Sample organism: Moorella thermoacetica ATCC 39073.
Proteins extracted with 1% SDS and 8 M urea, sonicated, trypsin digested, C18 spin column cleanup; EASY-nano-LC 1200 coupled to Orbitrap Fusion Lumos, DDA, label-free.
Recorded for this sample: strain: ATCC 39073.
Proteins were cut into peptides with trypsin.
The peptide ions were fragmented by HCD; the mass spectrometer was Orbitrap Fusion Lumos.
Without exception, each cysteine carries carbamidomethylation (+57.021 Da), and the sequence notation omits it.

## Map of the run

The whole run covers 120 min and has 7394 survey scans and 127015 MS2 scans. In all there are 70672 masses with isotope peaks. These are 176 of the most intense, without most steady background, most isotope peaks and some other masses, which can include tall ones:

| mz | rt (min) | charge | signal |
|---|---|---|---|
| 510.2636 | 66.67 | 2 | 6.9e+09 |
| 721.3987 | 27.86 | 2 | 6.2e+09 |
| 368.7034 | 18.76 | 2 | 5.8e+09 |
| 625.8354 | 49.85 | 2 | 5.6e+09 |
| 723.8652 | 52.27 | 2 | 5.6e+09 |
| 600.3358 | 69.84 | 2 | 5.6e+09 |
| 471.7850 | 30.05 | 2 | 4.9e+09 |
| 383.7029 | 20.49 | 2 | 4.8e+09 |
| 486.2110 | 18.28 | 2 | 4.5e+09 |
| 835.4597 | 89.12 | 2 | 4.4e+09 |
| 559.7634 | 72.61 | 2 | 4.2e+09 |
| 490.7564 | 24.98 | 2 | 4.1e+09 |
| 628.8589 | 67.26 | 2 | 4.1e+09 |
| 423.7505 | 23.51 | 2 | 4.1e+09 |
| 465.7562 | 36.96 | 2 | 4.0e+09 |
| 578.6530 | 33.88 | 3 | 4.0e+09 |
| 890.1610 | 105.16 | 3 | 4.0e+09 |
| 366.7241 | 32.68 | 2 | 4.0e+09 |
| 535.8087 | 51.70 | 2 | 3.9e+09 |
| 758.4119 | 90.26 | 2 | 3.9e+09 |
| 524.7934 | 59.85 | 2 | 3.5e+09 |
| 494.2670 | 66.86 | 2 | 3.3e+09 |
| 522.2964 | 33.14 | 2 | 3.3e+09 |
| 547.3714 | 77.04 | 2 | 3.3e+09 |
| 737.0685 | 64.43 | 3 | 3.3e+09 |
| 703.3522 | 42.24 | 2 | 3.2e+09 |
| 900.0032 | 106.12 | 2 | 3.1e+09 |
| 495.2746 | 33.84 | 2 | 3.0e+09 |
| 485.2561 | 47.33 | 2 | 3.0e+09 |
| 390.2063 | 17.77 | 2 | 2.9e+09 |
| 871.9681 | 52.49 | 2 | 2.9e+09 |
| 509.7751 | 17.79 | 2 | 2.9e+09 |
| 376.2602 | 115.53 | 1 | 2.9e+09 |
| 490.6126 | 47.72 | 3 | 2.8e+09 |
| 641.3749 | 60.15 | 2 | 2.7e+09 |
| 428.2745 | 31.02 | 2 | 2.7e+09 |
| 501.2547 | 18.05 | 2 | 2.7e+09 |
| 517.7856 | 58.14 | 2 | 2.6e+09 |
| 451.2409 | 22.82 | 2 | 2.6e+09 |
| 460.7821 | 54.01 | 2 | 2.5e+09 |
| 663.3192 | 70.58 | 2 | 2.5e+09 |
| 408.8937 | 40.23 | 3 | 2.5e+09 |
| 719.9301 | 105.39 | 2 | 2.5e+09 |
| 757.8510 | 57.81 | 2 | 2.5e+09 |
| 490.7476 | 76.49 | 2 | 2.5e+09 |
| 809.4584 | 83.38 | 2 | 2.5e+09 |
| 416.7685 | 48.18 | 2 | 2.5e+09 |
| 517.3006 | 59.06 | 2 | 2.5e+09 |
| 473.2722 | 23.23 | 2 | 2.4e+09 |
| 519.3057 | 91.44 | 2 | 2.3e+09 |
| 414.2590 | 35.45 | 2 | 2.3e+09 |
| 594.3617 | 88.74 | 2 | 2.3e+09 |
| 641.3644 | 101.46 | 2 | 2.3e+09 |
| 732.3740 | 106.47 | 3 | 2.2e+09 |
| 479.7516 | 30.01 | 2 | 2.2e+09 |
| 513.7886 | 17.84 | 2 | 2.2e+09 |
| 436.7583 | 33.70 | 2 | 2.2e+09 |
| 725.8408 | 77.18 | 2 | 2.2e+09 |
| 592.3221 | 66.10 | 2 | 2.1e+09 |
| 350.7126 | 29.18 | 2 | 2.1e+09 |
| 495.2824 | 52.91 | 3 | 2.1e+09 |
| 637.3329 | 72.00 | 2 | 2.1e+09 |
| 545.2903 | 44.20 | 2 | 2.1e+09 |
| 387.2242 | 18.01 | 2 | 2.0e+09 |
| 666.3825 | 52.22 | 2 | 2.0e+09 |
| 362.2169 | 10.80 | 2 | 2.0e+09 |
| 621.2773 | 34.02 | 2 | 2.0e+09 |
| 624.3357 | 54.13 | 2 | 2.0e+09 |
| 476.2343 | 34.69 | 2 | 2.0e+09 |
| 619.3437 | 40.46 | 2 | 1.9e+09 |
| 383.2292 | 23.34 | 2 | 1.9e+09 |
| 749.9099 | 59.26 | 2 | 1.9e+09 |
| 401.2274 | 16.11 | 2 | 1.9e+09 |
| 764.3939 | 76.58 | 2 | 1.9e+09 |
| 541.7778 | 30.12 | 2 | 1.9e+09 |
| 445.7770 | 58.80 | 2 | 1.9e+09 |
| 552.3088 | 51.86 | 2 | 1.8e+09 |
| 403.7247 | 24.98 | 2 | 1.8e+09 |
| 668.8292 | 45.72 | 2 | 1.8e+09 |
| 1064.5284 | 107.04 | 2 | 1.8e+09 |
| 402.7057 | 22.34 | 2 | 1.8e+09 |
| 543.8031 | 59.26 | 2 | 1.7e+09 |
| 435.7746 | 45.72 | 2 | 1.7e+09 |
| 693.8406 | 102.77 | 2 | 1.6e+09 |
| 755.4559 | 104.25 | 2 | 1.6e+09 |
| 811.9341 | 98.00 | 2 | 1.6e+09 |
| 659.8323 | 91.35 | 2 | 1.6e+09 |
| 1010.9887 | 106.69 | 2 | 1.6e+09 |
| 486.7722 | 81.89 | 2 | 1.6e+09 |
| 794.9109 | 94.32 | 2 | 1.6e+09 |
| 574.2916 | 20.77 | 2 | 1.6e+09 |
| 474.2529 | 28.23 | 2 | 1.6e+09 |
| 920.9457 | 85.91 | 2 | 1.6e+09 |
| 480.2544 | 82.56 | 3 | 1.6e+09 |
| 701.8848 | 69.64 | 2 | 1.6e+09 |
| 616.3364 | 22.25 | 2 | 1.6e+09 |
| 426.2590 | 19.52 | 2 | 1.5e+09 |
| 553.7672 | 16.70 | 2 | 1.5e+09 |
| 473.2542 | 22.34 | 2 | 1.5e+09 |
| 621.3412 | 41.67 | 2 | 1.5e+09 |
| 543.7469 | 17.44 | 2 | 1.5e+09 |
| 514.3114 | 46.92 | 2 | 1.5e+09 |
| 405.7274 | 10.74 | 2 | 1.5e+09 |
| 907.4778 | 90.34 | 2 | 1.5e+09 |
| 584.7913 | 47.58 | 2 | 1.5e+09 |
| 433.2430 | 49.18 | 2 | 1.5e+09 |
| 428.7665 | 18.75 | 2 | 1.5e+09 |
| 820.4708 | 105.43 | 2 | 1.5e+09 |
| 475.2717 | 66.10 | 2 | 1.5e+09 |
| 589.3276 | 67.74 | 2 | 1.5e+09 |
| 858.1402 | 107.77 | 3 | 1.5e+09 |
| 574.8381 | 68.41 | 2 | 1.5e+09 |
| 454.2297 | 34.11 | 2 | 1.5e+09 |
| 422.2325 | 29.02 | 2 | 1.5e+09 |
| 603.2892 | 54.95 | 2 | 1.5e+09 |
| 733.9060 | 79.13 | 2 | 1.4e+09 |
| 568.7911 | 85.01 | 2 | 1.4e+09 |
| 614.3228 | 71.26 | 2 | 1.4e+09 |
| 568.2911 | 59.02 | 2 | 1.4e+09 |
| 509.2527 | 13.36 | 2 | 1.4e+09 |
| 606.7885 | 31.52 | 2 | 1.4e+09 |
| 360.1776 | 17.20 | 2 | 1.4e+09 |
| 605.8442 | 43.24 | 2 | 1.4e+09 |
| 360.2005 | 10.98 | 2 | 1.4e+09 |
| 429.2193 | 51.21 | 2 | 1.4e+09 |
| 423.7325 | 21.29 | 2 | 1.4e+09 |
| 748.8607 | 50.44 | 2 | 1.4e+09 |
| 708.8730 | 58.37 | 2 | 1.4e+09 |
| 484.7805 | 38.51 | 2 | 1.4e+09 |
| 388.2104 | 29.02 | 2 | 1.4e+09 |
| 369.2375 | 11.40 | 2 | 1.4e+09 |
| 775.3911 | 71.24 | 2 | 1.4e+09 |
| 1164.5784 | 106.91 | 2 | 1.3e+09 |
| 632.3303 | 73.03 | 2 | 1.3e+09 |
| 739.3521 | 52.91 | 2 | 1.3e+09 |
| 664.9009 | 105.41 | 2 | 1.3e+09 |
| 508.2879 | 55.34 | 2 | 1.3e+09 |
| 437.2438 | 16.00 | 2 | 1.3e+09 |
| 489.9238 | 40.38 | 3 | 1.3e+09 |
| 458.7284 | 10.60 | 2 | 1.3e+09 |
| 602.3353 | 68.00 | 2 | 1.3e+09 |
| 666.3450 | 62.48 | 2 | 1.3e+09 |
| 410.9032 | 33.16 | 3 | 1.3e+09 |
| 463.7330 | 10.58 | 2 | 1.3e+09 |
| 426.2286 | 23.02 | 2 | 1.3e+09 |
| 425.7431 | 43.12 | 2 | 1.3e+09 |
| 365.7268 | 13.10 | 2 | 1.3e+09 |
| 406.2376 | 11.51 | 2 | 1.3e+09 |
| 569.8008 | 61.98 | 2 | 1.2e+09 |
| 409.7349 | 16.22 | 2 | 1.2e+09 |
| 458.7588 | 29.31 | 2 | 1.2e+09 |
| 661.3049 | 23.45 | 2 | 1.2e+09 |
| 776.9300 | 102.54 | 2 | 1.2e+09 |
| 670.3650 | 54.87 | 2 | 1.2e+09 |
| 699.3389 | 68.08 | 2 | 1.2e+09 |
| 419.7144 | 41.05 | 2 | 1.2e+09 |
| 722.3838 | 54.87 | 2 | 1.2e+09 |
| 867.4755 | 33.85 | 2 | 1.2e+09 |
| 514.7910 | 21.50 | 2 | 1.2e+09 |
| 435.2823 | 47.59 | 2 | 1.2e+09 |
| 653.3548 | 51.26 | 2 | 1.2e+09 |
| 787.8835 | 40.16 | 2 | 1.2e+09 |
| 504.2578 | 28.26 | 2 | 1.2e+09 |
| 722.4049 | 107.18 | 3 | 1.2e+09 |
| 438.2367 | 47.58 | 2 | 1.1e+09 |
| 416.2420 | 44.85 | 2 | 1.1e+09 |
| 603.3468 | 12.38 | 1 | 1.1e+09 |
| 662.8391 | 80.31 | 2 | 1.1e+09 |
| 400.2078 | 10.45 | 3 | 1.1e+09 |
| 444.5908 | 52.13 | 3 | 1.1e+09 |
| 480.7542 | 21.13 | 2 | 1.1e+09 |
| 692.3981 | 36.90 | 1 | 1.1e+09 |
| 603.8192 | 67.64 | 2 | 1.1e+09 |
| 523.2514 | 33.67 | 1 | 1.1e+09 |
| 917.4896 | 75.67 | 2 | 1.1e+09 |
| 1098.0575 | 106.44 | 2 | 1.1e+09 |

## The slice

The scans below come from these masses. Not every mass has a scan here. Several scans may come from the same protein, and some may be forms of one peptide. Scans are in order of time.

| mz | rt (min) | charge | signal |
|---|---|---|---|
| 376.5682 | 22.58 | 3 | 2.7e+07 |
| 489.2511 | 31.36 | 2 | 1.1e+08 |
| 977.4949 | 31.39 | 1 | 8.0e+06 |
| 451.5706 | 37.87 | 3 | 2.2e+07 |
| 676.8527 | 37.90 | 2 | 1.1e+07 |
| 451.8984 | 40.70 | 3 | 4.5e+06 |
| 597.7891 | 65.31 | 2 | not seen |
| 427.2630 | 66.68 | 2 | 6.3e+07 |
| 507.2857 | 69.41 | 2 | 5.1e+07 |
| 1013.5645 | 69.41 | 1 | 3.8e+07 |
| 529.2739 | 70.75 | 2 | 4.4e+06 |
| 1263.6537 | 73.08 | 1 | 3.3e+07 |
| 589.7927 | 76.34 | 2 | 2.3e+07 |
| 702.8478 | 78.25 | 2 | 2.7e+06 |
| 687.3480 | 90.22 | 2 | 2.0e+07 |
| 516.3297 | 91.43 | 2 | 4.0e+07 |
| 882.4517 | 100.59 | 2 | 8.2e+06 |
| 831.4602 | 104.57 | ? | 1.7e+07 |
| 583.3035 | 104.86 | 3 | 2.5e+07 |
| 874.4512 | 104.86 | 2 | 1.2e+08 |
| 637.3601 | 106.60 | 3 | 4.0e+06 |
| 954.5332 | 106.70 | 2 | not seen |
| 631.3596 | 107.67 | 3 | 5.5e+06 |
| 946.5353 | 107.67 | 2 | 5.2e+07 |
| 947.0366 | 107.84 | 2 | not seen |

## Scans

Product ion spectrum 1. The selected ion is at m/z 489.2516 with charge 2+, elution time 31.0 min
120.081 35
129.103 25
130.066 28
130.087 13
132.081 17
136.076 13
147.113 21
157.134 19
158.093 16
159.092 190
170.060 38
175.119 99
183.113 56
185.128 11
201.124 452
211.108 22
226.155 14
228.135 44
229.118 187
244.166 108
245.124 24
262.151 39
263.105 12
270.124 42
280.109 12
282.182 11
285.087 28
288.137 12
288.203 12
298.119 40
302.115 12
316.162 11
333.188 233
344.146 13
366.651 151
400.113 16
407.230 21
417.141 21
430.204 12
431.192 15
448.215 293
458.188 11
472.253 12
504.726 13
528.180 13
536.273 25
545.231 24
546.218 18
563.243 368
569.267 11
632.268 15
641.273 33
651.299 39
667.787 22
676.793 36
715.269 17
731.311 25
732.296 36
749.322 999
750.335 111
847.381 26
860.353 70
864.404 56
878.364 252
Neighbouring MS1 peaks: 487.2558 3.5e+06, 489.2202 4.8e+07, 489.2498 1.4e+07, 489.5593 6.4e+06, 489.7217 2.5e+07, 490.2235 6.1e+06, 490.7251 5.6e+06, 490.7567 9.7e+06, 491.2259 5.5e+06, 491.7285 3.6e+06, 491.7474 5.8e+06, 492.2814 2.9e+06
Sequence: LNVDEYPK
Confidence: probable
Fragment assignments: 129.103 (y1-H2O) | 130.087 (y1-NH3) | 136.076 (immonium Y) | 147.113 (y1) | 211.108 (b2-NH3) | 226.155 (y2-H2O) | 228.135 (b2) | 244.166 (y2) | 407.230 (y3) | 536.273 (y4) | 651.299 (y5) | 847.381 (y7-NH3) | 864.404 (y7)
Another precursor seems to contribute: VEWDDASR (2+, m/z 489.22): 175.119 (y1) | 229.118 (b2) | 262.151 (y2) | 333.188 (y3) | 448.215 (y4) | 563.243 (y5) | 749.322 (y6) | 878.364 (y7)

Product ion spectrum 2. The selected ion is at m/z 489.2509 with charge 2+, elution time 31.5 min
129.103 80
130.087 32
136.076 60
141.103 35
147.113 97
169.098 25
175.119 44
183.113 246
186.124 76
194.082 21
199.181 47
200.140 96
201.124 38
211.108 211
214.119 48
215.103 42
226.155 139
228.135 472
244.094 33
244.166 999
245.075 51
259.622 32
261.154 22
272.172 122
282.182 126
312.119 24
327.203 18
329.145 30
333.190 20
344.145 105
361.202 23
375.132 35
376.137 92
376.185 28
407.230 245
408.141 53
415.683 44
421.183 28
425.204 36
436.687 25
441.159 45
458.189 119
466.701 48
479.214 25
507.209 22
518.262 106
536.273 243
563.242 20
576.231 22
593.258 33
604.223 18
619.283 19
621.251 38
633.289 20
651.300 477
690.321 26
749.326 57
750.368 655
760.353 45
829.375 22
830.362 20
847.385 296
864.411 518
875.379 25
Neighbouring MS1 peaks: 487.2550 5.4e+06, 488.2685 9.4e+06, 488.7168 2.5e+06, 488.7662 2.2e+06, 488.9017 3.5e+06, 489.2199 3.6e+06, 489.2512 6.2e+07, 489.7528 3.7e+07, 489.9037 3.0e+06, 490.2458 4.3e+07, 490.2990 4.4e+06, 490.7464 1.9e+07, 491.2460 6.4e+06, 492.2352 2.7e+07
Same precursor as scan 1 and at about the same time. The peaks in common include scan 1's b2, y1, y2, y3, y4, y5 and y7.
Sequence: LNVDEYPK
Confidence: confident
Fragment assignments: 129.103 (y1-H2O) | 130.087 (y1-NH3) | 136.076 (immonium Y) | 147.113 (y1) | 186.124 (internal NV-CO) | 200.140 (a2) | 211.108 (b2-NH3) | 214.119 (internal NV) | 215.103 (internal VD) | 226.155 (y2-H2O) | 228.135 (b2) | 244.166 (y2) | 245.075 (internal DE) | 327.203 (b3) | 329.145 (internal NVD) | 344.145 (internal VDE) | 407.230 (y3) | 408.141 (internal DEY) | 425.204 (b4-NH3) | 458.189 (internal NVDE) | 507.209 (internal VDEY) | 518.262 (y4-H2O) | 536.273 (y4) | 633.289 (y5-H2O) | 651.300 (y5) | 750.368 (y6) | 847.385 (y7-NH3) | 864.411 (y7)

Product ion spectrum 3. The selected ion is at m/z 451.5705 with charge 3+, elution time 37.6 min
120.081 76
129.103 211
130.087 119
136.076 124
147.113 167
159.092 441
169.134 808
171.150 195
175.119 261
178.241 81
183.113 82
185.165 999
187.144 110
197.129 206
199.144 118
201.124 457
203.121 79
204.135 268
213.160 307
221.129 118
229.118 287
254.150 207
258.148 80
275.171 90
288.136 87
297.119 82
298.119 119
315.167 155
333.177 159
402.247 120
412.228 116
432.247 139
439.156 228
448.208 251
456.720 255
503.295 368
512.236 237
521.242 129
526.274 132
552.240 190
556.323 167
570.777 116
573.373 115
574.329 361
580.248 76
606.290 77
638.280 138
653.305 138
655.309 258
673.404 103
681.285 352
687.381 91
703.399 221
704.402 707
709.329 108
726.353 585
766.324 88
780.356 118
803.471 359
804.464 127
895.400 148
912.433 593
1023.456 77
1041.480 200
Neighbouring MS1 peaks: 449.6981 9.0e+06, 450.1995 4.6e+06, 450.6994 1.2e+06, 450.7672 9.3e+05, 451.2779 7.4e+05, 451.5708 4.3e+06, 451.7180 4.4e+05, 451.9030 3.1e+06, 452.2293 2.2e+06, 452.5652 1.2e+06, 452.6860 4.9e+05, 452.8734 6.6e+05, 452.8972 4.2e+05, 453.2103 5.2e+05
Sequence: LVVEWAENHQK
Confidence: confident
Fragment assignments: 129.103 (y1-H2O) | 130.087 (y1-NH3) | 147.113 (y1) | 159.092 (immonium W) | 185.165 (a2) | 213.160 (b2) | 258.148 (y2-NH3) | 275.171 (y2) | 412.228 (y3) | 448.208 (y7-NH3++) | 456.720 (y7++) | 512.236 (y8-H2O++) | 521.242 (y8++) | 526.274 (y4) | 570.777 (y9++) | 709.329 (y6-NH3) | 726.353 (y6) | 895.400 (y7-NH3) | 912.433 (y7) | 1023.456 (y8-H2O) | 1041.480 (y8)
Another precursor seems to contribute: DGHEIEVATNLR (3+, m/z 451.90): 175.119 (y1) | 402.247 (y3) | 439.156 (b4) | 503.295 (y4) | 552.240 (b5) | 574.329 (y5) | 673.404 (y6) | 681.285 (b6) | 780.356 (b7)

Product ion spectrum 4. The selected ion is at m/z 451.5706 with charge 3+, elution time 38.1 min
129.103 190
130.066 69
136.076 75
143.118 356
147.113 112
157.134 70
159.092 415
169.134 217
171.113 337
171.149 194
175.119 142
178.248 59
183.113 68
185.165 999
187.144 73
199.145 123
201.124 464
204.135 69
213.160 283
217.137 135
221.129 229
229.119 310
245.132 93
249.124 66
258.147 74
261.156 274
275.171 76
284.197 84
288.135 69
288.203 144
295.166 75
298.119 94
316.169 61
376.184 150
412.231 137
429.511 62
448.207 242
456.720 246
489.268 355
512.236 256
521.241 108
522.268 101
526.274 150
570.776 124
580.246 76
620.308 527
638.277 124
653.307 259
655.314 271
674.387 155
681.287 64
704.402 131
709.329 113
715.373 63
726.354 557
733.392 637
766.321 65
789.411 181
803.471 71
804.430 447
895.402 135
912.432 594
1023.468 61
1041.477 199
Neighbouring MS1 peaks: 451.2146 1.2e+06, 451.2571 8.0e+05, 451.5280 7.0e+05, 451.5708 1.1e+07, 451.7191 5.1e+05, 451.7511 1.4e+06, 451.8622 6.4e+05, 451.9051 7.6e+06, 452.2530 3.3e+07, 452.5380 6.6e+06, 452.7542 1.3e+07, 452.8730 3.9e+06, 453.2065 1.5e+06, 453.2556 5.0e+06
The same precursor as scan 3 and at about the same time. Recurring here: that scan's y3, y4, y6, y7, y7++, y8, y8++ and y9++.
Sequence: LVVEWAENHQK
Confidence: confident
Fragment assignments: 129.103 (y1-H2O) | 147.113 (y1) | 159.092 (immonium W) | 171.149 (internal VV-CO) | 185.165 (a2) | 199.145 (internal VV) | 201.124 (internal VE-CO) | 213.160 (b2) | 229.119 (internal VE) | 258.147 (y2-NH3) | 275.171 (y2) | 412.231 (y3) | 448.207 (y7-NH3++) | 456.720 (y7++) | 512.236 (y8-H2O++) | 521.241 (y8++) | 526.274 (y4) | 570.776 (y9++) | 620.308 (y10++) | 655.314 (y5) | 709.329 (y6-NH3) | 726.354 (y6) | 895.402 (y7-NH3) | 912.432 (y7) | 1023.468 (y8-H2O) | 1041.477 (y8)
Another precursor seems to contribute: VALMLDNK (2+, m/z 452.25): 171.113 (b2) | 261.156 (y2) | 284.197 (b3) | 376.184 (y3) | 489.268 (y4) | 733.392 (y6) | 804.430 (y7)

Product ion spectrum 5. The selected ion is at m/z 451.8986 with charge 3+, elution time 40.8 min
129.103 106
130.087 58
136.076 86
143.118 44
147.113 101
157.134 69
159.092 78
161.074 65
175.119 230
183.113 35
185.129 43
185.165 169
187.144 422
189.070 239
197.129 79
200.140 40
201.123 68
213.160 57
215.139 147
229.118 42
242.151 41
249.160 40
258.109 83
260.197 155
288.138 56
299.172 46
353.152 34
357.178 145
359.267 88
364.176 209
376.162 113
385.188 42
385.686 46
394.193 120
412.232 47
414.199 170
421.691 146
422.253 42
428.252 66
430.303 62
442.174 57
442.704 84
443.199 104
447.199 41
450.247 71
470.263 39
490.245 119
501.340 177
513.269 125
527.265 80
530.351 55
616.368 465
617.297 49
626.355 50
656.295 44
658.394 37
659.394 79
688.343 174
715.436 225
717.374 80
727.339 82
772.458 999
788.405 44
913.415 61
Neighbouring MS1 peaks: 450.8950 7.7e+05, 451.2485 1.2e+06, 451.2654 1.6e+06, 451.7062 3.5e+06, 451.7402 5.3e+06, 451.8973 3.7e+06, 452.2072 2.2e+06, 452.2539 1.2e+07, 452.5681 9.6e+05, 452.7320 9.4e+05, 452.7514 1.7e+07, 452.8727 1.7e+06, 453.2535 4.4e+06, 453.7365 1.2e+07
Against scan 4, this peptide measures about 0.98 Da heavier. The peaks in common include scan 4's b2, y1 and y3. Shifted by that mass: that scan's y4 to 527.265, y5 to 656.295, y6 to 727.339, y7 to 913.415.
Sequence: LVVEWAEN[+0.9840]HQK
Confidence: probable
Fragment assignments: 129.103 (y1-H2O) | 130.087 (y1-NH3) | 147.113 (y1) | 159.092 (immonium W) | 185.165 (a2) | 213.160 (b2) | 364.176 (y6++) | 412.232 (y3) | 527.265 (y4) | 656.295 (y5) | 727.339 (y6) | 913.415 (y7)

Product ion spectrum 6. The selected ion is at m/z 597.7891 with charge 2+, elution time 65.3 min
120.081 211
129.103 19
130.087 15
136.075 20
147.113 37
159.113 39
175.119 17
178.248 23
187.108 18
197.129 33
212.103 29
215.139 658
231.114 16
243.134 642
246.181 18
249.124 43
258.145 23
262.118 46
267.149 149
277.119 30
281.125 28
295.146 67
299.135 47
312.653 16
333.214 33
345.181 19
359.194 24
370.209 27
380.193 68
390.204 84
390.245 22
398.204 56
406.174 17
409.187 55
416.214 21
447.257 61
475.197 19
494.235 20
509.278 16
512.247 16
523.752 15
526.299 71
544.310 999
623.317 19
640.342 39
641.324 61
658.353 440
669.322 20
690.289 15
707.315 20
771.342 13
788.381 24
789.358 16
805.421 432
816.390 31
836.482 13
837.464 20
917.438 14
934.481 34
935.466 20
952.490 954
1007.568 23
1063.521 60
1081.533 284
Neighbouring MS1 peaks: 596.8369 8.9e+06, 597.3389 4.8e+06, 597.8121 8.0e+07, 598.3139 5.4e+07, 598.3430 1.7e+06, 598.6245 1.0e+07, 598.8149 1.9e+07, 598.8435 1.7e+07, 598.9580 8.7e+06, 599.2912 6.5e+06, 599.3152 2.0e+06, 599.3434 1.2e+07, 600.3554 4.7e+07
Sequence: ELEIM[+15.9949]WETK
Confidence: likely
Fragment assignments: 129.103 (y1-H2O) | 130.087 (y1-NH3) | 147.113 (y1) | 215.139 (a2) | 243.134 (b2) | 359.194 (y3-H2O)
Another precursor seems to contribute: IEFFNPGGSVK (2+, m/z 597.81): 246.181 (y2) | 333.214 (y3) | 390.204 (b3) | 447.257 (y5) | 544.310 (y6) | 658.353 (y7) | 805.421 (y8) | 952.490 (y9) | 1081.533 (y10)

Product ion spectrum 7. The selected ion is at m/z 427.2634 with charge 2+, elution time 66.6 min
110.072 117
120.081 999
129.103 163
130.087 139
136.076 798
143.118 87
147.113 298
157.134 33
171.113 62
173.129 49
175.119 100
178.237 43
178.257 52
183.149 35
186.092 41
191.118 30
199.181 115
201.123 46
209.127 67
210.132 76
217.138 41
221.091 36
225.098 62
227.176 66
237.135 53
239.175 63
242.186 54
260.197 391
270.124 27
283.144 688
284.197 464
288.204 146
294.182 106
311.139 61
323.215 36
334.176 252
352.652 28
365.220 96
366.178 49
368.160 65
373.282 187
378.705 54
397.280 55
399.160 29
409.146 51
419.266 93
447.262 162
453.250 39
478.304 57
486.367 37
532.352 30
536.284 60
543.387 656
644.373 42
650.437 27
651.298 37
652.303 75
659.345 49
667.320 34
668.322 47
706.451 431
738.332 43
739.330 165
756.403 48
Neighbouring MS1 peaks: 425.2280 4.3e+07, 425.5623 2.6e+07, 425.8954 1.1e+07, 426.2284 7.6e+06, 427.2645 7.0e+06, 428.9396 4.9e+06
Sequence: FYGIIIK
Confidence: confident
Fragment assignments: 120.081 (immonium F) | 129.103 (y1-H2O) | 130.087 (y1-NH3) | 136.076 (immonium Y) | 143.118 (internal GI-CO) | 147.113 (y1) | 171.113 (internal GI) | 199.181 (internal II-CO) | 221.091 (internal YG) | 227.176 (internal II) | 242.186 (y2-H2O) | 260.197 (y2) | 283.144 (a2) | 284.197 (internal GII) | 311.139 (b2) | 334.176 (internal YGI) | 368.160 (b3) | 373.282 (y3) | 397.280 (internal GIII) | 447.262 (internal YGII) | 486.367 (y4) | 543.387 (y5) | 706.451 (y6)
Another precursor seems to contribute: VHELGMMIAFK (3+, m/z 425.89): 237.135 (b2) | 294.182 (y2) | 365.220 (y3) | 366.178 (b3) | 478.304 (y4) | 536.284 (b5) | 667.320 (b6)

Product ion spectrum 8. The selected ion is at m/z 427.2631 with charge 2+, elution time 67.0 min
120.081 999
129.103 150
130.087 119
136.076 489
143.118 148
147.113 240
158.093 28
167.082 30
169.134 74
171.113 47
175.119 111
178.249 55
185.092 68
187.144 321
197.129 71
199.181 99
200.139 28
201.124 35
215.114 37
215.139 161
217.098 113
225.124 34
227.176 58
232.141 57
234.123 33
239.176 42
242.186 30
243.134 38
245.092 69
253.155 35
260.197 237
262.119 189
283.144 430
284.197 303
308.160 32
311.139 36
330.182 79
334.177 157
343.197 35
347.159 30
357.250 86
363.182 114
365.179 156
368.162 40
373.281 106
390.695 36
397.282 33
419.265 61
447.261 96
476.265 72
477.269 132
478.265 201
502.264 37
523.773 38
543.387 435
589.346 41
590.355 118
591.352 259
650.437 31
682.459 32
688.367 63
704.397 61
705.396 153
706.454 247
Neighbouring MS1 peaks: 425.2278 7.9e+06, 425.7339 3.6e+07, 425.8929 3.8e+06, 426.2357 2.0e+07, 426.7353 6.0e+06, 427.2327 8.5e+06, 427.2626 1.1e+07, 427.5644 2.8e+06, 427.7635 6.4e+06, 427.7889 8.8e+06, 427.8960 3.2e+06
Same precursor as scan 7 and at about the same time. Recurring here: that scan's b2, b3, y1, y2, y3, y5 and y6.
Sequence: FYGIIIK
Confidence: confident
Fragment assignments: 120.081 (immonium F) | 129.103 (y1-H2O) | 130.087 (y1-NH3) | 136.076 (immonium Y) | 143.118 (internal GI-CO) | 147.113 (y1) | 171.113 (internal GI) | 199.181 (internal II-CO) | 227.176 (internal II) | 242.186 (y2-H2O) | 260.197 (y2) | 283.144 (a2) | 284.197 (internal GII) | 311.139 (b2) | 334.177 (internal YGI) | 368.162 (b3) | 373.281 (y3) | 397.282 (internal GIII) | 447.261 (internal YGII) | 543.387 (y5) | 706.454 (y6)

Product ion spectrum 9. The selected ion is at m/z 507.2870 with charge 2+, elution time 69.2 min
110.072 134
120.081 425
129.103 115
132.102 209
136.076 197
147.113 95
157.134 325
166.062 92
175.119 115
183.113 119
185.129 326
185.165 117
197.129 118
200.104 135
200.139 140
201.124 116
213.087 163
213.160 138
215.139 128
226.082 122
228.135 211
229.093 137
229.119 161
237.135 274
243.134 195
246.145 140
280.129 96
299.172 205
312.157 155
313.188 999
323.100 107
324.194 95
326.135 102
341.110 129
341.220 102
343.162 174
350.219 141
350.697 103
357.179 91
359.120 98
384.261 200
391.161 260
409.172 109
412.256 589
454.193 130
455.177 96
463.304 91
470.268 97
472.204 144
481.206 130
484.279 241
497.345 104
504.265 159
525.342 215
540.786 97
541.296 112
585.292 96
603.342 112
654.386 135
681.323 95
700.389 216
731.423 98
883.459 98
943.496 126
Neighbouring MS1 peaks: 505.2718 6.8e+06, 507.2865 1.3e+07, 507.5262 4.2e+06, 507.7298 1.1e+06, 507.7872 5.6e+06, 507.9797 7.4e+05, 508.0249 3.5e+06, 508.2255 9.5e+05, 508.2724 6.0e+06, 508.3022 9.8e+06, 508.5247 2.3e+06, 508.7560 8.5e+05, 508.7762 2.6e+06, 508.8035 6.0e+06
Sequence: LAQVLENNL
Confidence: confident
Fragment assignments: 132.102 (y1) | 157.134 (a2) | 185.129 (b2) | 228.135 (y2-H2O) | 229.119 (y2-NH3) | 246.145 (y2) | 299.172 (internal AQV) | 313.188 (b3) | 341.220 (internal QVL) | 343.162 (y3-NH3) | 357.179 (internal LEN) | 384.261 (a4) | 412.256 (b4) | 472.204 (y4-NH3) | 497.345 (a5) | 525.342 (b5) | 585.292 (y5-NH3) | 654.386 (b6) | 883.459 (y8-NH3)

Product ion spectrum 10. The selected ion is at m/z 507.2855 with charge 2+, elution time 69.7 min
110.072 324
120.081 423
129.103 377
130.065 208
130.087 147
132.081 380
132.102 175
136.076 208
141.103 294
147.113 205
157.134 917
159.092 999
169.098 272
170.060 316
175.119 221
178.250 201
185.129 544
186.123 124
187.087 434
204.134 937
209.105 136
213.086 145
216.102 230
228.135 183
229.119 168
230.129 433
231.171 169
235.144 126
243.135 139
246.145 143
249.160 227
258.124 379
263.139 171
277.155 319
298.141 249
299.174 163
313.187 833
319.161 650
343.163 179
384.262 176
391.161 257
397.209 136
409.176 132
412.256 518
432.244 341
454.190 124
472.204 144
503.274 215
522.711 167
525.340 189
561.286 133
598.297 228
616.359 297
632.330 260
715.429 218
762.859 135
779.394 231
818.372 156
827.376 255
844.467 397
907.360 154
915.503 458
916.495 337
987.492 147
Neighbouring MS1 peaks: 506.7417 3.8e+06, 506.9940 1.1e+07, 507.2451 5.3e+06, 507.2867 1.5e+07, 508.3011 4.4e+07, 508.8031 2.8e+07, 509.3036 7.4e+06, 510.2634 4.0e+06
The same precursor as scan 9 and at about the same time. The peaks in common include scan 9's b2, b3, b4, b5, y1 and y2.
Sequence: LAQVLENNL
Confidence: confident
Fragment assignments: 132.102 (y1) | 157.134 (a2) | 185.129 (b2) | 228.135 (y2-H2O) | 229.119 (y2-NH3) | 246.145 (y2) | 299.174 (internal AQV) | 313.187 (b3) | 343.163 (y3-NH3) | 384.262 (a4) | 412.256 (b4) | 472.204 (y4-NH3) | 525.340 (b5)

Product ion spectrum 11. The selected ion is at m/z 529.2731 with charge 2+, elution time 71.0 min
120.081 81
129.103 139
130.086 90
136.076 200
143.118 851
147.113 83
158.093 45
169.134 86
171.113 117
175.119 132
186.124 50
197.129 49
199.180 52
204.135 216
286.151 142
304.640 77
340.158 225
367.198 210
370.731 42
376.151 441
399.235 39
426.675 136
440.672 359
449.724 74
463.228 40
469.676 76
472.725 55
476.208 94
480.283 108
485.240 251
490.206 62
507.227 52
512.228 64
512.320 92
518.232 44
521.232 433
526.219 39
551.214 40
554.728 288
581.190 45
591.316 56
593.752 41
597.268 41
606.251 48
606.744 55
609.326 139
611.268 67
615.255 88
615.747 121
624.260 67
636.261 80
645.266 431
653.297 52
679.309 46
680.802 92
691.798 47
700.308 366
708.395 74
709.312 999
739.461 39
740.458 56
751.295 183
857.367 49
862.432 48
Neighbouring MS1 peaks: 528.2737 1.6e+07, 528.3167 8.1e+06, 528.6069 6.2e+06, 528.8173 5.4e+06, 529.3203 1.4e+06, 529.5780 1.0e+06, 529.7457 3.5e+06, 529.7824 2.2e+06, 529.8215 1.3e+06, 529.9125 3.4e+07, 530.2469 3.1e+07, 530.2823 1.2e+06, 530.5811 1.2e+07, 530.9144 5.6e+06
Sequence: no confident match

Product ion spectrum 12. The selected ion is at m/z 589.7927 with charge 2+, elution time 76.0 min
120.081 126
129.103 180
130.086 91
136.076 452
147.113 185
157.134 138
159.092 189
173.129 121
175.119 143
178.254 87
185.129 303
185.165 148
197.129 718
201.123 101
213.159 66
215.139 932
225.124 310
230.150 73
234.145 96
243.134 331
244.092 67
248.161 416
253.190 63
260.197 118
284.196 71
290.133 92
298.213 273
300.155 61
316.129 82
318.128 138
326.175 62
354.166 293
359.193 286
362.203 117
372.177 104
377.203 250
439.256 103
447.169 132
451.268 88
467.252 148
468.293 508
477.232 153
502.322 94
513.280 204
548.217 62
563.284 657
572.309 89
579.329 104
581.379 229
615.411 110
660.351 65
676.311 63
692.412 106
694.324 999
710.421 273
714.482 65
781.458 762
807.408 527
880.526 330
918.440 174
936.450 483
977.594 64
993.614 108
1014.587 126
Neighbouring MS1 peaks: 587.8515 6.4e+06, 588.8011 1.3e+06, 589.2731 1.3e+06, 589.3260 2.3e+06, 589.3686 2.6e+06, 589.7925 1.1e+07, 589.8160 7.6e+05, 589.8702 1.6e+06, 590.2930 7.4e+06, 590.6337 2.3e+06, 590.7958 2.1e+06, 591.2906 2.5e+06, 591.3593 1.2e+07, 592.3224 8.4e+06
Sequence: ELEIMWETK
Confidence: confident
Fragment assignments: 129.103 (y1-H2O) | 130.086 (y1-NH3) | 147.113 (y1) | 159.092 (immonium W) | 215.139 (a2) | 225.124 (b2-H2O) | 230.150 (y2-H2O) | 243.134 (b2) | 248.161 (y2) | 290.133 (internal MW-CO) | 316.129 (internal WE) | 318.128 (internal MW) | 354.166 (b3-H2O) | 359.193 (y3-H2O) | 372.177 (b3) | 377.203 (y3) | 447.169 (internal MWE) | 467.252 (b4-H2O) | 548.217 (internal MWET) | 563.284 (y4) | 676.311 (y5-H2O) | 694.324 (y5) | 807.408 (y6) | 918.440 (y7-H2O) | 936.450 (y7)
Another precursor seems to contribute: LALVAELPPVR (2+, m/z 589.37): 175.119 (y1) | 185.129 (b2) | 298.213 (b3) | 468.293 (y4) | 581.379 (y5) | 710.421 (y6) | 781.458 (y7) | 880.526 (y8) | 993.614 (y9)

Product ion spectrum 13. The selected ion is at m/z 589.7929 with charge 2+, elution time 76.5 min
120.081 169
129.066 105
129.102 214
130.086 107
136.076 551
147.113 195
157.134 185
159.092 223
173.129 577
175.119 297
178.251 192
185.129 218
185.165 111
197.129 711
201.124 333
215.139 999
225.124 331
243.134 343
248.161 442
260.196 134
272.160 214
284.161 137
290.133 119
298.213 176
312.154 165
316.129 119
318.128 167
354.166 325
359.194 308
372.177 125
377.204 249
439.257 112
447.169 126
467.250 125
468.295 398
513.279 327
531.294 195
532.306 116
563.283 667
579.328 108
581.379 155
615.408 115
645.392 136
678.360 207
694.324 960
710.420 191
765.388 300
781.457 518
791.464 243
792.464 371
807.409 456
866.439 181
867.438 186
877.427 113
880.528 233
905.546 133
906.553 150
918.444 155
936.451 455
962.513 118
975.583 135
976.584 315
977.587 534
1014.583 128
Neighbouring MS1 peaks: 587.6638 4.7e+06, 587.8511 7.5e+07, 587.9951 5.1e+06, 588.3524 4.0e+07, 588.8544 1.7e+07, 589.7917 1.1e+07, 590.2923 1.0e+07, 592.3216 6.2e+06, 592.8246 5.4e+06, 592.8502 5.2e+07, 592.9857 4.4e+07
Same precursor as scan 12 and at about the same time. Shared peaks include that scan's b3, y1, y2, y3, y4, y5, y6 and y7.
Sequence: ELEIMWETK
Confidence: confident
Fragment assignments: 129.102 (y1-H2O) | 130.086 (y1-NH3) | 147.113 (y1) | 159.092 (immonium W) | 215.139 (a2) | 225.124 (b2-H2O) | 243.134 (b2) | 248.161 (y2) | 354.166 (b3-H2O) | 359.194 (y3-H2O) | 372.177 (b3) | 377.204 (y3) | 447.169 (internal MWE) | 467.250 (b4-H2O) | 563.283 (y4) | 694.324 (y5) | 807.409 (y6) | 918.444 (y7-H2O) | 936.451 (y7)
Another precursor seems to contribute: LALVAELPPVR (2+, m/z 589.37): 175.119 (y1) | 185.129 (b2) | 298.213 (b3) | 468.295 (y4) | 581.379 (y5) | 710.420 (y6) | 781.457 (y7) | 880.528 (y8)

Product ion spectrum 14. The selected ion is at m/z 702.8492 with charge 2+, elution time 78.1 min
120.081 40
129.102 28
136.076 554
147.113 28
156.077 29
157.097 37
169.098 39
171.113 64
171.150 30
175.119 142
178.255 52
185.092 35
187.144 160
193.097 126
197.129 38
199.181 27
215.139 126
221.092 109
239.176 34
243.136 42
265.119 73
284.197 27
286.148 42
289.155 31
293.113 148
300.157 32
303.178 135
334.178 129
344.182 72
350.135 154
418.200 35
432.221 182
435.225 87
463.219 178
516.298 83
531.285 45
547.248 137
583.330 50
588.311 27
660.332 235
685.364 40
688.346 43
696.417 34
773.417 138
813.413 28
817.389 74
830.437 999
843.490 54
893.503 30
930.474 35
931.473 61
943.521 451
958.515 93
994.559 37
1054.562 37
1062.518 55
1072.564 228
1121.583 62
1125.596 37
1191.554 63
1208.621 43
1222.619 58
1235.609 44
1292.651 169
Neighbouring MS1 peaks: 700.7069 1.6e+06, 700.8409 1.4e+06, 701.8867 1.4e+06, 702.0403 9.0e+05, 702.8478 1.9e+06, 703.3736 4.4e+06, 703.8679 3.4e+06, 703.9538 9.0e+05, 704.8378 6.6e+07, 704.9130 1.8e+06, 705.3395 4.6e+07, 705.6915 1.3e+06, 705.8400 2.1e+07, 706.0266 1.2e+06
Sequence: TLEMIEGDMPLR
Confidence: probable
Fragment assignments: 175.119 (y1) | 187.144 (a2) | 197.129 (b2-H2O) | 215.139 (b2) | 344.182 (b3) | 516.298 (y4) | 588.311 (b5) | 688.346 (y6) | 817.389 (y7) | 930.474 (y8)

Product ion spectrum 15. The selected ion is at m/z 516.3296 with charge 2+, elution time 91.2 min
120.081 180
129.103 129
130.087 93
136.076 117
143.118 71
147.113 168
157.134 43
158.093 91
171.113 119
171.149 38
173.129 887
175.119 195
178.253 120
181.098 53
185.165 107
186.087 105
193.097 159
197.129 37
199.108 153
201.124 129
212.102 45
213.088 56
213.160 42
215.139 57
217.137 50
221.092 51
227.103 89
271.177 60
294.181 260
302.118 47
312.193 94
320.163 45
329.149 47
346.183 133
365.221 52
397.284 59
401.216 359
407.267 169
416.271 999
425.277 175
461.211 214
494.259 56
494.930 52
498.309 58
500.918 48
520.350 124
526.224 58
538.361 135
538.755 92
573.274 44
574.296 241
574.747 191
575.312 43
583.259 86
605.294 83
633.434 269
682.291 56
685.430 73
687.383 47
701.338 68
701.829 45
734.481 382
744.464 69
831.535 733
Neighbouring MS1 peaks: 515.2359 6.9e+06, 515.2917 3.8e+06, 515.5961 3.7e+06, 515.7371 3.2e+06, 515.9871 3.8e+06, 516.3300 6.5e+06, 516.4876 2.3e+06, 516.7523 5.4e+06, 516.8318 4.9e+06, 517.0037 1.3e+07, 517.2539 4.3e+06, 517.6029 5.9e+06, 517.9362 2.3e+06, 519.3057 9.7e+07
Sequence: SIPTLILFK
Confidence: confident
Fragment assignments: 120.081 (immonium F) | 129.103 (y1-H2O) | 130.087 (y1-NH3) | 147.113 (y1) | 171.113 (internal PT-CO) | 173.129 (a2) | 181.098 (internal PT-H2O) | 197.129 (internal TL-H2O) | 199.108 (internal PT) | 201.124 (b2) | 215.139 (internal TL) | 294.181 (y2) | 312.193 (internal IPT) | 407.267 (y3) | 416.271 (y7++) | 425.277 (internal IPTL) | 520.350 (y4) | 538.361 (internal PTLIL) | 633.434 (y5) | 685.430 (internal PTLILF) | 734.481 (y6) | 831.535 (y7)

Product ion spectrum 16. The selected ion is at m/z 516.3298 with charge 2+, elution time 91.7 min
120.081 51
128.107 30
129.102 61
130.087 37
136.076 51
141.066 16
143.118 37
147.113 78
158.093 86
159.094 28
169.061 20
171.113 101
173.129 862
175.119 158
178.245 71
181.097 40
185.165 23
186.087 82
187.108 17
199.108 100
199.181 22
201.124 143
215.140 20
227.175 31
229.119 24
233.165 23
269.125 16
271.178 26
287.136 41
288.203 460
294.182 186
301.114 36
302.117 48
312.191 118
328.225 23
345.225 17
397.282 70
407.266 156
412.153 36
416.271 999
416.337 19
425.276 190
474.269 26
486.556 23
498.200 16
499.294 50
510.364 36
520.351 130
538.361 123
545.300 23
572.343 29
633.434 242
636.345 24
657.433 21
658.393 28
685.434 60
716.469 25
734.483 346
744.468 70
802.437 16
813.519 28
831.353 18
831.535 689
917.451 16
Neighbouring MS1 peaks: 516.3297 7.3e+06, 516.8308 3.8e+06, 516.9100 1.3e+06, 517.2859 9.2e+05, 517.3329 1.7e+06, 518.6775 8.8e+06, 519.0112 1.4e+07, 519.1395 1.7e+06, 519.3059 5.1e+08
The same precursor as scan 15 and at about the same time. Shared peaks include that scan's y1, y2, y3, y4, y5, y6, y7 and y7++.
Sequence: SIPTLILFK
Confidence: confident
Fragment assignments: 120.081 (immonium F) | 129.102 (y1-H2O) | 130.087 (y1-NH3) | 147.113 (y1) | 171.113 (internal PT-CO) | 173.129 (a2) | 181.097 (internal PT-H2O) | 199.108 (internal PT) | 199.181 (internal LI-CO) | 201.124 (b2) | 215.140 (internal TL) | 227.175 (internal LI) | 294.182 (y2) | 312.191 (internal IPT) | 328.225 (internal TLI) | 407.266 (y3) | 416.271 (y7++) | 425.276 (internal IPTL) | 520.351 (y4) | 538.361 (internal PTLIL) | 633.434 (y5) | 685.434 (internal PTLILF) | 716.469 (y6-H2O) | 734.483 (y6) | 813.519 (y7-H2O) | 831.535 (y7)

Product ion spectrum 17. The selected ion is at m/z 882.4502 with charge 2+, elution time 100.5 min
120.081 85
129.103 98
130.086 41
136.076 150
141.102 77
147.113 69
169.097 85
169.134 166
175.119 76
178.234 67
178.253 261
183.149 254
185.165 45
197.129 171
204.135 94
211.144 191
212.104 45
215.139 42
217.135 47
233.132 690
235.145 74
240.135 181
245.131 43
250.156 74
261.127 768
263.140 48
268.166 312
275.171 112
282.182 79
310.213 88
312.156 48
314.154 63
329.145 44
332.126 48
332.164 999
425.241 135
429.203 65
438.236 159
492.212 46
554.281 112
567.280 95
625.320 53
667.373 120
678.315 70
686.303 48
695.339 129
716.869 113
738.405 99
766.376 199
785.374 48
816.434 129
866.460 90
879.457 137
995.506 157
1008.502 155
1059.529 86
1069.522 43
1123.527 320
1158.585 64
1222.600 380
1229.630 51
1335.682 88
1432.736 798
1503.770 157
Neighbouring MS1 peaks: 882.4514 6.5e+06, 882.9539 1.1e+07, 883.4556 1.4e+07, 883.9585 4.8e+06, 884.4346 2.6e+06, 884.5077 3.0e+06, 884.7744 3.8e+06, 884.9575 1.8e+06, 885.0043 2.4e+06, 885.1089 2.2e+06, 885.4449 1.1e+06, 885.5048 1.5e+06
Sequence: M[+15.9949]IAPIVDELAQEYAGK
Confidence: confident
Fragment assignments: 129.103 (y1-H2O) | 130.086 (y1-NH3) | 136.076 (immonium Y) | 141.102 (internal AP-CO) | 147.113 (y1) | 169.097 (internal AP) | 183.149 (internal PI-CO) | 197.129 (b2-CH4SO) | 204.135 (y2) | 211.144 (internal PI) | 233.132 (a2) | 261.127 (b2) | 268.166 (b3-CH4SO) | 275.171 (y3) | 282.182 (internal IAP) | 310.213 (internal PIV) | 314.154 (b3-H2O) | 329.145 (internal AQE) | 332.164 (b3) | 425.241 (internal PIVD) | 438.236 (y4) | 492.212 (internal AQEY) | 554.281 (internal PIVDE) | 567.280 (y5) | 678.315 (y6-NH3) | 695.339 (y6) | 716.869 (y13++) | 766.376 (y7) | 879.457 (y8) | 1008.502 (y9) | 1123.527 (y10) | 1222.600 (y11) | 1335.682 (y12) | 1432.736 (y13) | 1503.770 (y14)

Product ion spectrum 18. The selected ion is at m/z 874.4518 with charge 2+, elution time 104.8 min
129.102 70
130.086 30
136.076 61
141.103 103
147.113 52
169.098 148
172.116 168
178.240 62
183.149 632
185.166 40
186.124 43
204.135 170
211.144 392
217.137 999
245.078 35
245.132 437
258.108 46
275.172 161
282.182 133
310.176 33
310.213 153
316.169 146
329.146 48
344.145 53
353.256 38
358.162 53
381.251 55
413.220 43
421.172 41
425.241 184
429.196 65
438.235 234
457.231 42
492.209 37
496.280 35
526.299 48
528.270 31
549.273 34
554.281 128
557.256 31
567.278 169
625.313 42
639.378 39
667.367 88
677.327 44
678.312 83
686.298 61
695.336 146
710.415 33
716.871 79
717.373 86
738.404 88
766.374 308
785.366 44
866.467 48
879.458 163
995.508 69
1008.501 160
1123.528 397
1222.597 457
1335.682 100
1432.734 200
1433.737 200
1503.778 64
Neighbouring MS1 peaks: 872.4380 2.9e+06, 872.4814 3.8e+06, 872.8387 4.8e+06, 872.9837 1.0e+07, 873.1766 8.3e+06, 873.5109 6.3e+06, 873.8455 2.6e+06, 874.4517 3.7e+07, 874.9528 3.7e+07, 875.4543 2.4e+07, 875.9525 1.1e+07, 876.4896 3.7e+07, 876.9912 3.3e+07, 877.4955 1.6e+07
Against scan 17, the neutral mass is about 16.00 Da lighter. Recurring here: scan 17's y8, y9, y10, y11, y12, y13, y13++ and y14. Moved by the same mass: scan 17's b2 to 245.132, b3 to 316.169.
Sequence: MIAPIVDELAQEYAGK
Confidence: confident
Fragment assignments: 129.102 (y1-H2O) | 130.086 (y1-NH3) | 136.076 (immonium Y) | 141.103 (internal AP-CO) | 147.113 (y1) | 169.098 (internal AP) | 183.149 (internal PI-CO) | 186.124 (y2-H2O) | 204.135 (y2) | 211.144 (internal PI) | 217.137 (a2) | 245.078 (internal DE) | 245.132 (b2) | 258.108 (internal QE) | 275.172 (y3) | 282.182 (internal IAP) | 310.213 (internal PIV) | 316.169 (b3) | 329.146 (internal AQE) | 344.145 (internal VDE) | 358.162 (internal DEL) | 381.251 (internal APIV) | 413.220 (b4) | 421.172 (internal QEY) | 425.241 (internal PIVD) | 429.196 (internal DELA) | 438.235 (y4) | 457.231 (internal IVDE) | 492.209 (internal AQEY) | 549.273 (y5-H2O) | 554.281 (internal PIVDE) | 567.278 (y5) | 667.367 (internal PIVDEL) | 677.327 (y6-H2O) | 678.312 (y6-NH3) | 695.336 (y6) | 716.871 (y13++) | 717.373 (y13++ isotope) | 766.374 (y7) | 879.458 (y8) | 1008.501 (y9) | 1123.528 (y10) | 1222.597 (y11) | 1335.682 (y12) | 1432.734 (y13) | 1433.737 (y13 isotope) | 1503.778 (y14)

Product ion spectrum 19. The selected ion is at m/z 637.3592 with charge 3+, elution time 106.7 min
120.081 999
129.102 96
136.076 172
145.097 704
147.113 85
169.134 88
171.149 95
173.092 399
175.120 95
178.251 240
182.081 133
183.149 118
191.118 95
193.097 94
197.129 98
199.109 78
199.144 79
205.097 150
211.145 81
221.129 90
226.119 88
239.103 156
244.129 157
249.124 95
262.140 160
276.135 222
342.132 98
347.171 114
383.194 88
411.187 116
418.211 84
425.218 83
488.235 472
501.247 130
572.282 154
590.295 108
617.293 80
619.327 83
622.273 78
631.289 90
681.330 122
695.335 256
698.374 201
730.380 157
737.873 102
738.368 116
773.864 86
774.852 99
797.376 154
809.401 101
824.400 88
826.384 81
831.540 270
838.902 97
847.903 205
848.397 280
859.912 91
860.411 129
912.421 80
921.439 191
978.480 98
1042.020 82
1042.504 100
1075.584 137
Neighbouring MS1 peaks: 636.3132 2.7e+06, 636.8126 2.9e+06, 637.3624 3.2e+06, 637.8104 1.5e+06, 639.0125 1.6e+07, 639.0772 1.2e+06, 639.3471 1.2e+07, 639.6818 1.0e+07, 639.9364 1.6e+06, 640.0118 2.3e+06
Sequence: IPADYGIM[+15.9949]SIPTLILFK isolated at M+2
Confidence: possible
Fragment assignments: 120.081 (immonium F) | 129.102 (y1-H2O) | 136.076 (immonium Y) | 147.113 (y1) | 183.149 (a2) | 211.145 (b2) | 617.293 (b6) | 730.380 (b7) | 831.540 (y7)

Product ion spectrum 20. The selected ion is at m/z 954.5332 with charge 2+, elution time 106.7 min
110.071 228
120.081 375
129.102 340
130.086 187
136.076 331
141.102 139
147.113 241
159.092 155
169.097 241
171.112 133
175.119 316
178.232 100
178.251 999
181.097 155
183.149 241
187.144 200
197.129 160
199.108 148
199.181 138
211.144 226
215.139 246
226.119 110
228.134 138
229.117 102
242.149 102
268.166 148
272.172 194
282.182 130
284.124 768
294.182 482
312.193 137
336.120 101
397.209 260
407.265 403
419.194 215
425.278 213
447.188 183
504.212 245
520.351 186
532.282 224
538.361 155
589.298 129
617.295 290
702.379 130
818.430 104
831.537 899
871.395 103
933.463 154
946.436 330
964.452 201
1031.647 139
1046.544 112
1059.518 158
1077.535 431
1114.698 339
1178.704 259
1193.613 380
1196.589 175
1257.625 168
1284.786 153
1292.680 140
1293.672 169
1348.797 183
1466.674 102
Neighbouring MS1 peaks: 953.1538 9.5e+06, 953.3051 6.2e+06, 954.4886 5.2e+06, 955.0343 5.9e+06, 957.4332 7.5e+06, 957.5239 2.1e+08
Compared with scan 16, the neutral mass is about 876.41 Da heavier. The peaks in common include that scan's y1, y2, y3, y4 and y7. Moved by the same mass: that scan's b2 to 1077.535 (b10 here).
Sequence: IPADYGIM[+15.9949]SIPTLILFK
Confidence: confident
Fragment assignments: 120.081 (immonium F) | 129.102 (y1-H2O) | 130.086 (y1-NH3) | 136.076 (immonium Y) | 141.102 (internal PA-CO) | 147.113 (y1) | 169.097 (internal PA) | 171.112 (internal GI) | 181.097 (internal PT-H2O) | 183.149 (a2) | 187.144 (internal TL-CO) | 197.129 (internal TL-H2O) | 199.108 (internal PT) | 211.144 (b2) | 215.139 (internal TL) | 282.182 (b3) | 284.124 (internal PAD) | 294.182 (y2) | 312.193 (internal IPT) | 336.120 (internal DYG) | 397.209 (b4) | 407.265 (y3) | 425.278 (internal IPTL) | 447.188 (internal PADY) | 504.212 (internal PADYG) | 520.351 (y4) | 538.361 (internal PTLIL) | 589.298 (a6) | 617.295 (b6) | 831.537 (y7) | 946.436 (b9-H2O) | 964.452 (b9) | 1031.647 (y9) | 1059.518 (b10-H2O) | 1077.535 (b10) | 1114.698 (y10-CH4SO) | 1257.625 (b12-H2O) | 1348.797 (y12)

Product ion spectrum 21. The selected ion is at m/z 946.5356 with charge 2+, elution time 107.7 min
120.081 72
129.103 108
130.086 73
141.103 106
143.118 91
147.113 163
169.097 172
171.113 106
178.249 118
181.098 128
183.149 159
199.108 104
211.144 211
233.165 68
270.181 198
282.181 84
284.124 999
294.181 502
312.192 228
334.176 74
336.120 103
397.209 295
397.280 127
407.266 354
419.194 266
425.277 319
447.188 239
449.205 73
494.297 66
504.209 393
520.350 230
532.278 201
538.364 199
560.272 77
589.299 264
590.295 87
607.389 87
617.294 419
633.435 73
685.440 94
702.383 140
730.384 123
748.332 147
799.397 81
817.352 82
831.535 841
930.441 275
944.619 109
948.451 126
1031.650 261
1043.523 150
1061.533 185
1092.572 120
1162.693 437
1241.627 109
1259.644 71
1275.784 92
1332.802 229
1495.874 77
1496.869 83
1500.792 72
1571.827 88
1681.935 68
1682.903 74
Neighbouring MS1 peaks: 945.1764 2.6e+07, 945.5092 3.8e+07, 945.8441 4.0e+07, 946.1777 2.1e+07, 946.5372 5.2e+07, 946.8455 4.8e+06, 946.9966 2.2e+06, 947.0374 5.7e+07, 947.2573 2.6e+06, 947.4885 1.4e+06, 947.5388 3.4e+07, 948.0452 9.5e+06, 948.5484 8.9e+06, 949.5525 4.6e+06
Against scan 20, this peptide measures about 16.00 Da lighter. Recurring here: that scan's b4, b6, y1, y2, y3, y4, y7 and y9. Shifted by that mass: that scan's b9 to 948.451, b10 to 1061.533, y12 to 1332.802.
Sequence: IPADYGIMSIPTLILFK
Confidence: confident
Fragment assignments: 120.081 (immonium F) | 129.103 (y1-H2O) | 130.086 (y1-NH3) | 141.103 (internal PA-CO) | 143.118 (internal GI-CO) | 147.113 (y1) | 169.097 (internal PA) | 171.113 (internal GI) | 181.098 (internal PT-H2O) | 183.149 (a2) | 199.108 (internal PT) | 211.144 (b2) | 282.181 (b3) | 284.124 (internal PAD) | 294.181 (y2) | 312.192 (internal IPT) | 334.176 (internal YGI) | 336.120 (internal DYG) | 397.209 (b4) | 407.266 (y3) | 425.277 (internal IPTL) | 447.188 (internal PADY) | 449.205 (internal DYGI) | 504.209 (internal PADYG) | 520.350 (y4) | 532.278 (a5) | 538.364 (internal PTLIL) | 560.272 (b5) | 589.299 (a6) | 617.294 (b6) | 633.435 (y5) | 702.383 (a7) | 730.384 (b7) | 831.535 (y7) | 930.441 (b9-H2O) | 944.619 (y8) | 948.451 (b9) | 1031.650 (y9) | 1043.523 (b10-H2O) | 1061.533 (b10) | 1162.693 (y10) | 1241.627 (b12-H2O) | 1259.644 (b12) | 1275.784 (y11) | 1332.802 (y12) | 1495.874 (y13) | 1496.869 (y13 isotope) | 1681.935 (y15)

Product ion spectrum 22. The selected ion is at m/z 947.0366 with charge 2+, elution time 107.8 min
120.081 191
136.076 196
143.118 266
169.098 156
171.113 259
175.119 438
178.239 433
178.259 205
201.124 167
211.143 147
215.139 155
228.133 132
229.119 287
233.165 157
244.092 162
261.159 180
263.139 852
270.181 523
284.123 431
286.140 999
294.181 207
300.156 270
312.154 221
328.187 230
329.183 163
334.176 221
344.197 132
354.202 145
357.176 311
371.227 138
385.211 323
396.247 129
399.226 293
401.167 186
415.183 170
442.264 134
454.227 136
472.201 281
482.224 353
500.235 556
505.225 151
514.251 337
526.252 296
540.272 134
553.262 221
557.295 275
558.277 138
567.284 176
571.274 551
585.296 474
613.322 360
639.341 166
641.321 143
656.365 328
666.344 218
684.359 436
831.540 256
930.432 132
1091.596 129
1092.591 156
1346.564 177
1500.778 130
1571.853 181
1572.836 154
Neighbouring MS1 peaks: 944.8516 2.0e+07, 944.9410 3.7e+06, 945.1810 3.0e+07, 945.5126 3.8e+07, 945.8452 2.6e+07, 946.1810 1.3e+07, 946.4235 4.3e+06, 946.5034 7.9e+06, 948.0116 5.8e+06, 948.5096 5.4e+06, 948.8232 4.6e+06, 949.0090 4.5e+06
Sequence: IPADYGIMSIPTLILFK isolated at M+1
Confidence: unlikely
Other possibilities: VAVSQAVERVAGRPPAER isolated at M+1 - unlikely
More than one sequence is compatible with the scan.
Fragment assignments (top candidate): 120.081 (immonium F) | 136.076 (immonium Y) | 211.143 (b2) | 294.181 (y2) | 831.540 (y7) | 930.432 (b9-H2O)

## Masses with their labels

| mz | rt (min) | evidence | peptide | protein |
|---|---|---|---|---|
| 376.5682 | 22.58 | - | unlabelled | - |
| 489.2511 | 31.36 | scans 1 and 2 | LNVDEYPK | Thioredoxin (Q2RHW4) |
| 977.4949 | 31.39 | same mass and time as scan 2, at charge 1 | LNVDEYPK | Thioredoxin (Q2RHW4) |
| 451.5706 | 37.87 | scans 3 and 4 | LVVEWAENHQK | Transcriptional regulator (Q2RKU1) |
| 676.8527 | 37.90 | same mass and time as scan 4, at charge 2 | LVVEWAENHQK | Transcriptional regulator (Q2RKU1) |
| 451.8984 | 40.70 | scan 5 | LVVEWAEN[+0.9840]HQK | Transcriptional regulator (Q2RKU1) |
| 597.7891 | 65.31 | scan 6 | ELEIM[+15.9949]WETK (uncertain) | Transcriptional regulator (Q2RKU1), if the peptide is right |
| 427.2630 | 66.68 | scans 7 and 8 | FYGIIIK | Transcriptional regulator (Q2RKU1) |
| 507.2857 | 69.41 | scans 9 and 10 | LAQVLENNL | Thioredoxin (Q2RHW4) |
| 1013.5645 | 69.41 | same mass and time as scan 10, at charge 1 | LAQVLENNL | Thioredoxin (Q2RHW4) |
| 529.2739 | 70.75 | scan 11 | unlabelled | - |
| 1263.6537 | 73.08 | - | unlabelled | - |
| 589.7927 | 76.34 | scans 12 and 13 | ELEIMWETK | Transcriptional regulator (Q2RKU1) |
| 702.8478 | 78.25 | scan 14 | TLEMIEGDMPLR | Transcriptional regulator (Q2RKU1) |
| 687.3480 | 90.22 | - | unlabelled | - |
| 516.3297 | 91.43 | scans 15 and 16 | SIPTLILFK | Thioredoxin (Q2RHW4) |
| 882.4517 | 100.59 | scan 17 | M[+15.9949]IAPIVDELAQEYAGK | Thioredoxin (Q2RHW4) |
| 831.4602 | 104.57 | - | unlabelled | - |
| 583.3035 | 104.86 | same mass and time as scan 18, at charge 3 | MIAPIVDELAQEYAGK | Thioredoxin (Q2RHW4) |
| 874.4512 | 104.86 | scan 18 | MIAPIVDELAQEYAGK | Thioredoxin (Q2RHW4) |
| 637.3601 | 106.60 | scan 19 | IPADYGIM[+15.9949]SIPTLILFK isolated at M+2 (only a guess) | Thioredoxin (Q2RHW4), if the peptide is right |
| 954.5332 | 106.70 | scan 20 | IPADYGIM[+15.9949]SIPTLILFK | Thioredoxin (Q2RHW4) |
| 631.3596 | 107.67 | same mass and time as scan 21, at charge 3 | IPADYGIMSIPTLILFK | Thioredoxin (Q2RHW4) |
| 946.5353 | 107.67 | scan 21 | IPADYGIMSIPTLILFK | Thioredoxin (Q2RHW4) |
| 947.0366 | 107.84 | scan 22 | IPADYGIMSIPTLILFK isolated at M+1 (only a guess) | Thioredoxin (Q2RHW4), if the peptide is right |

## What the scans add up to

- Scans 1, 2, 9, 10, 15, 16, 17, 18, 20 and 21: 5 peptides of Thioredoxin (Moth_1673, Q2RHW4). These scans cover residues 39-54, 60-84 and 101-109 of its 109 residues. Scans 19 and 22 may belong here too.
- Scans 3, 4, 5, 7, 8, 12, 13 and 14: 4 peptides of Transcriptional regulator (Moth_0618, Q2RKU1). These scans cover residues 22-28, 54-65 and 69-88 of its 97 residues. Scan 6 may belong here too.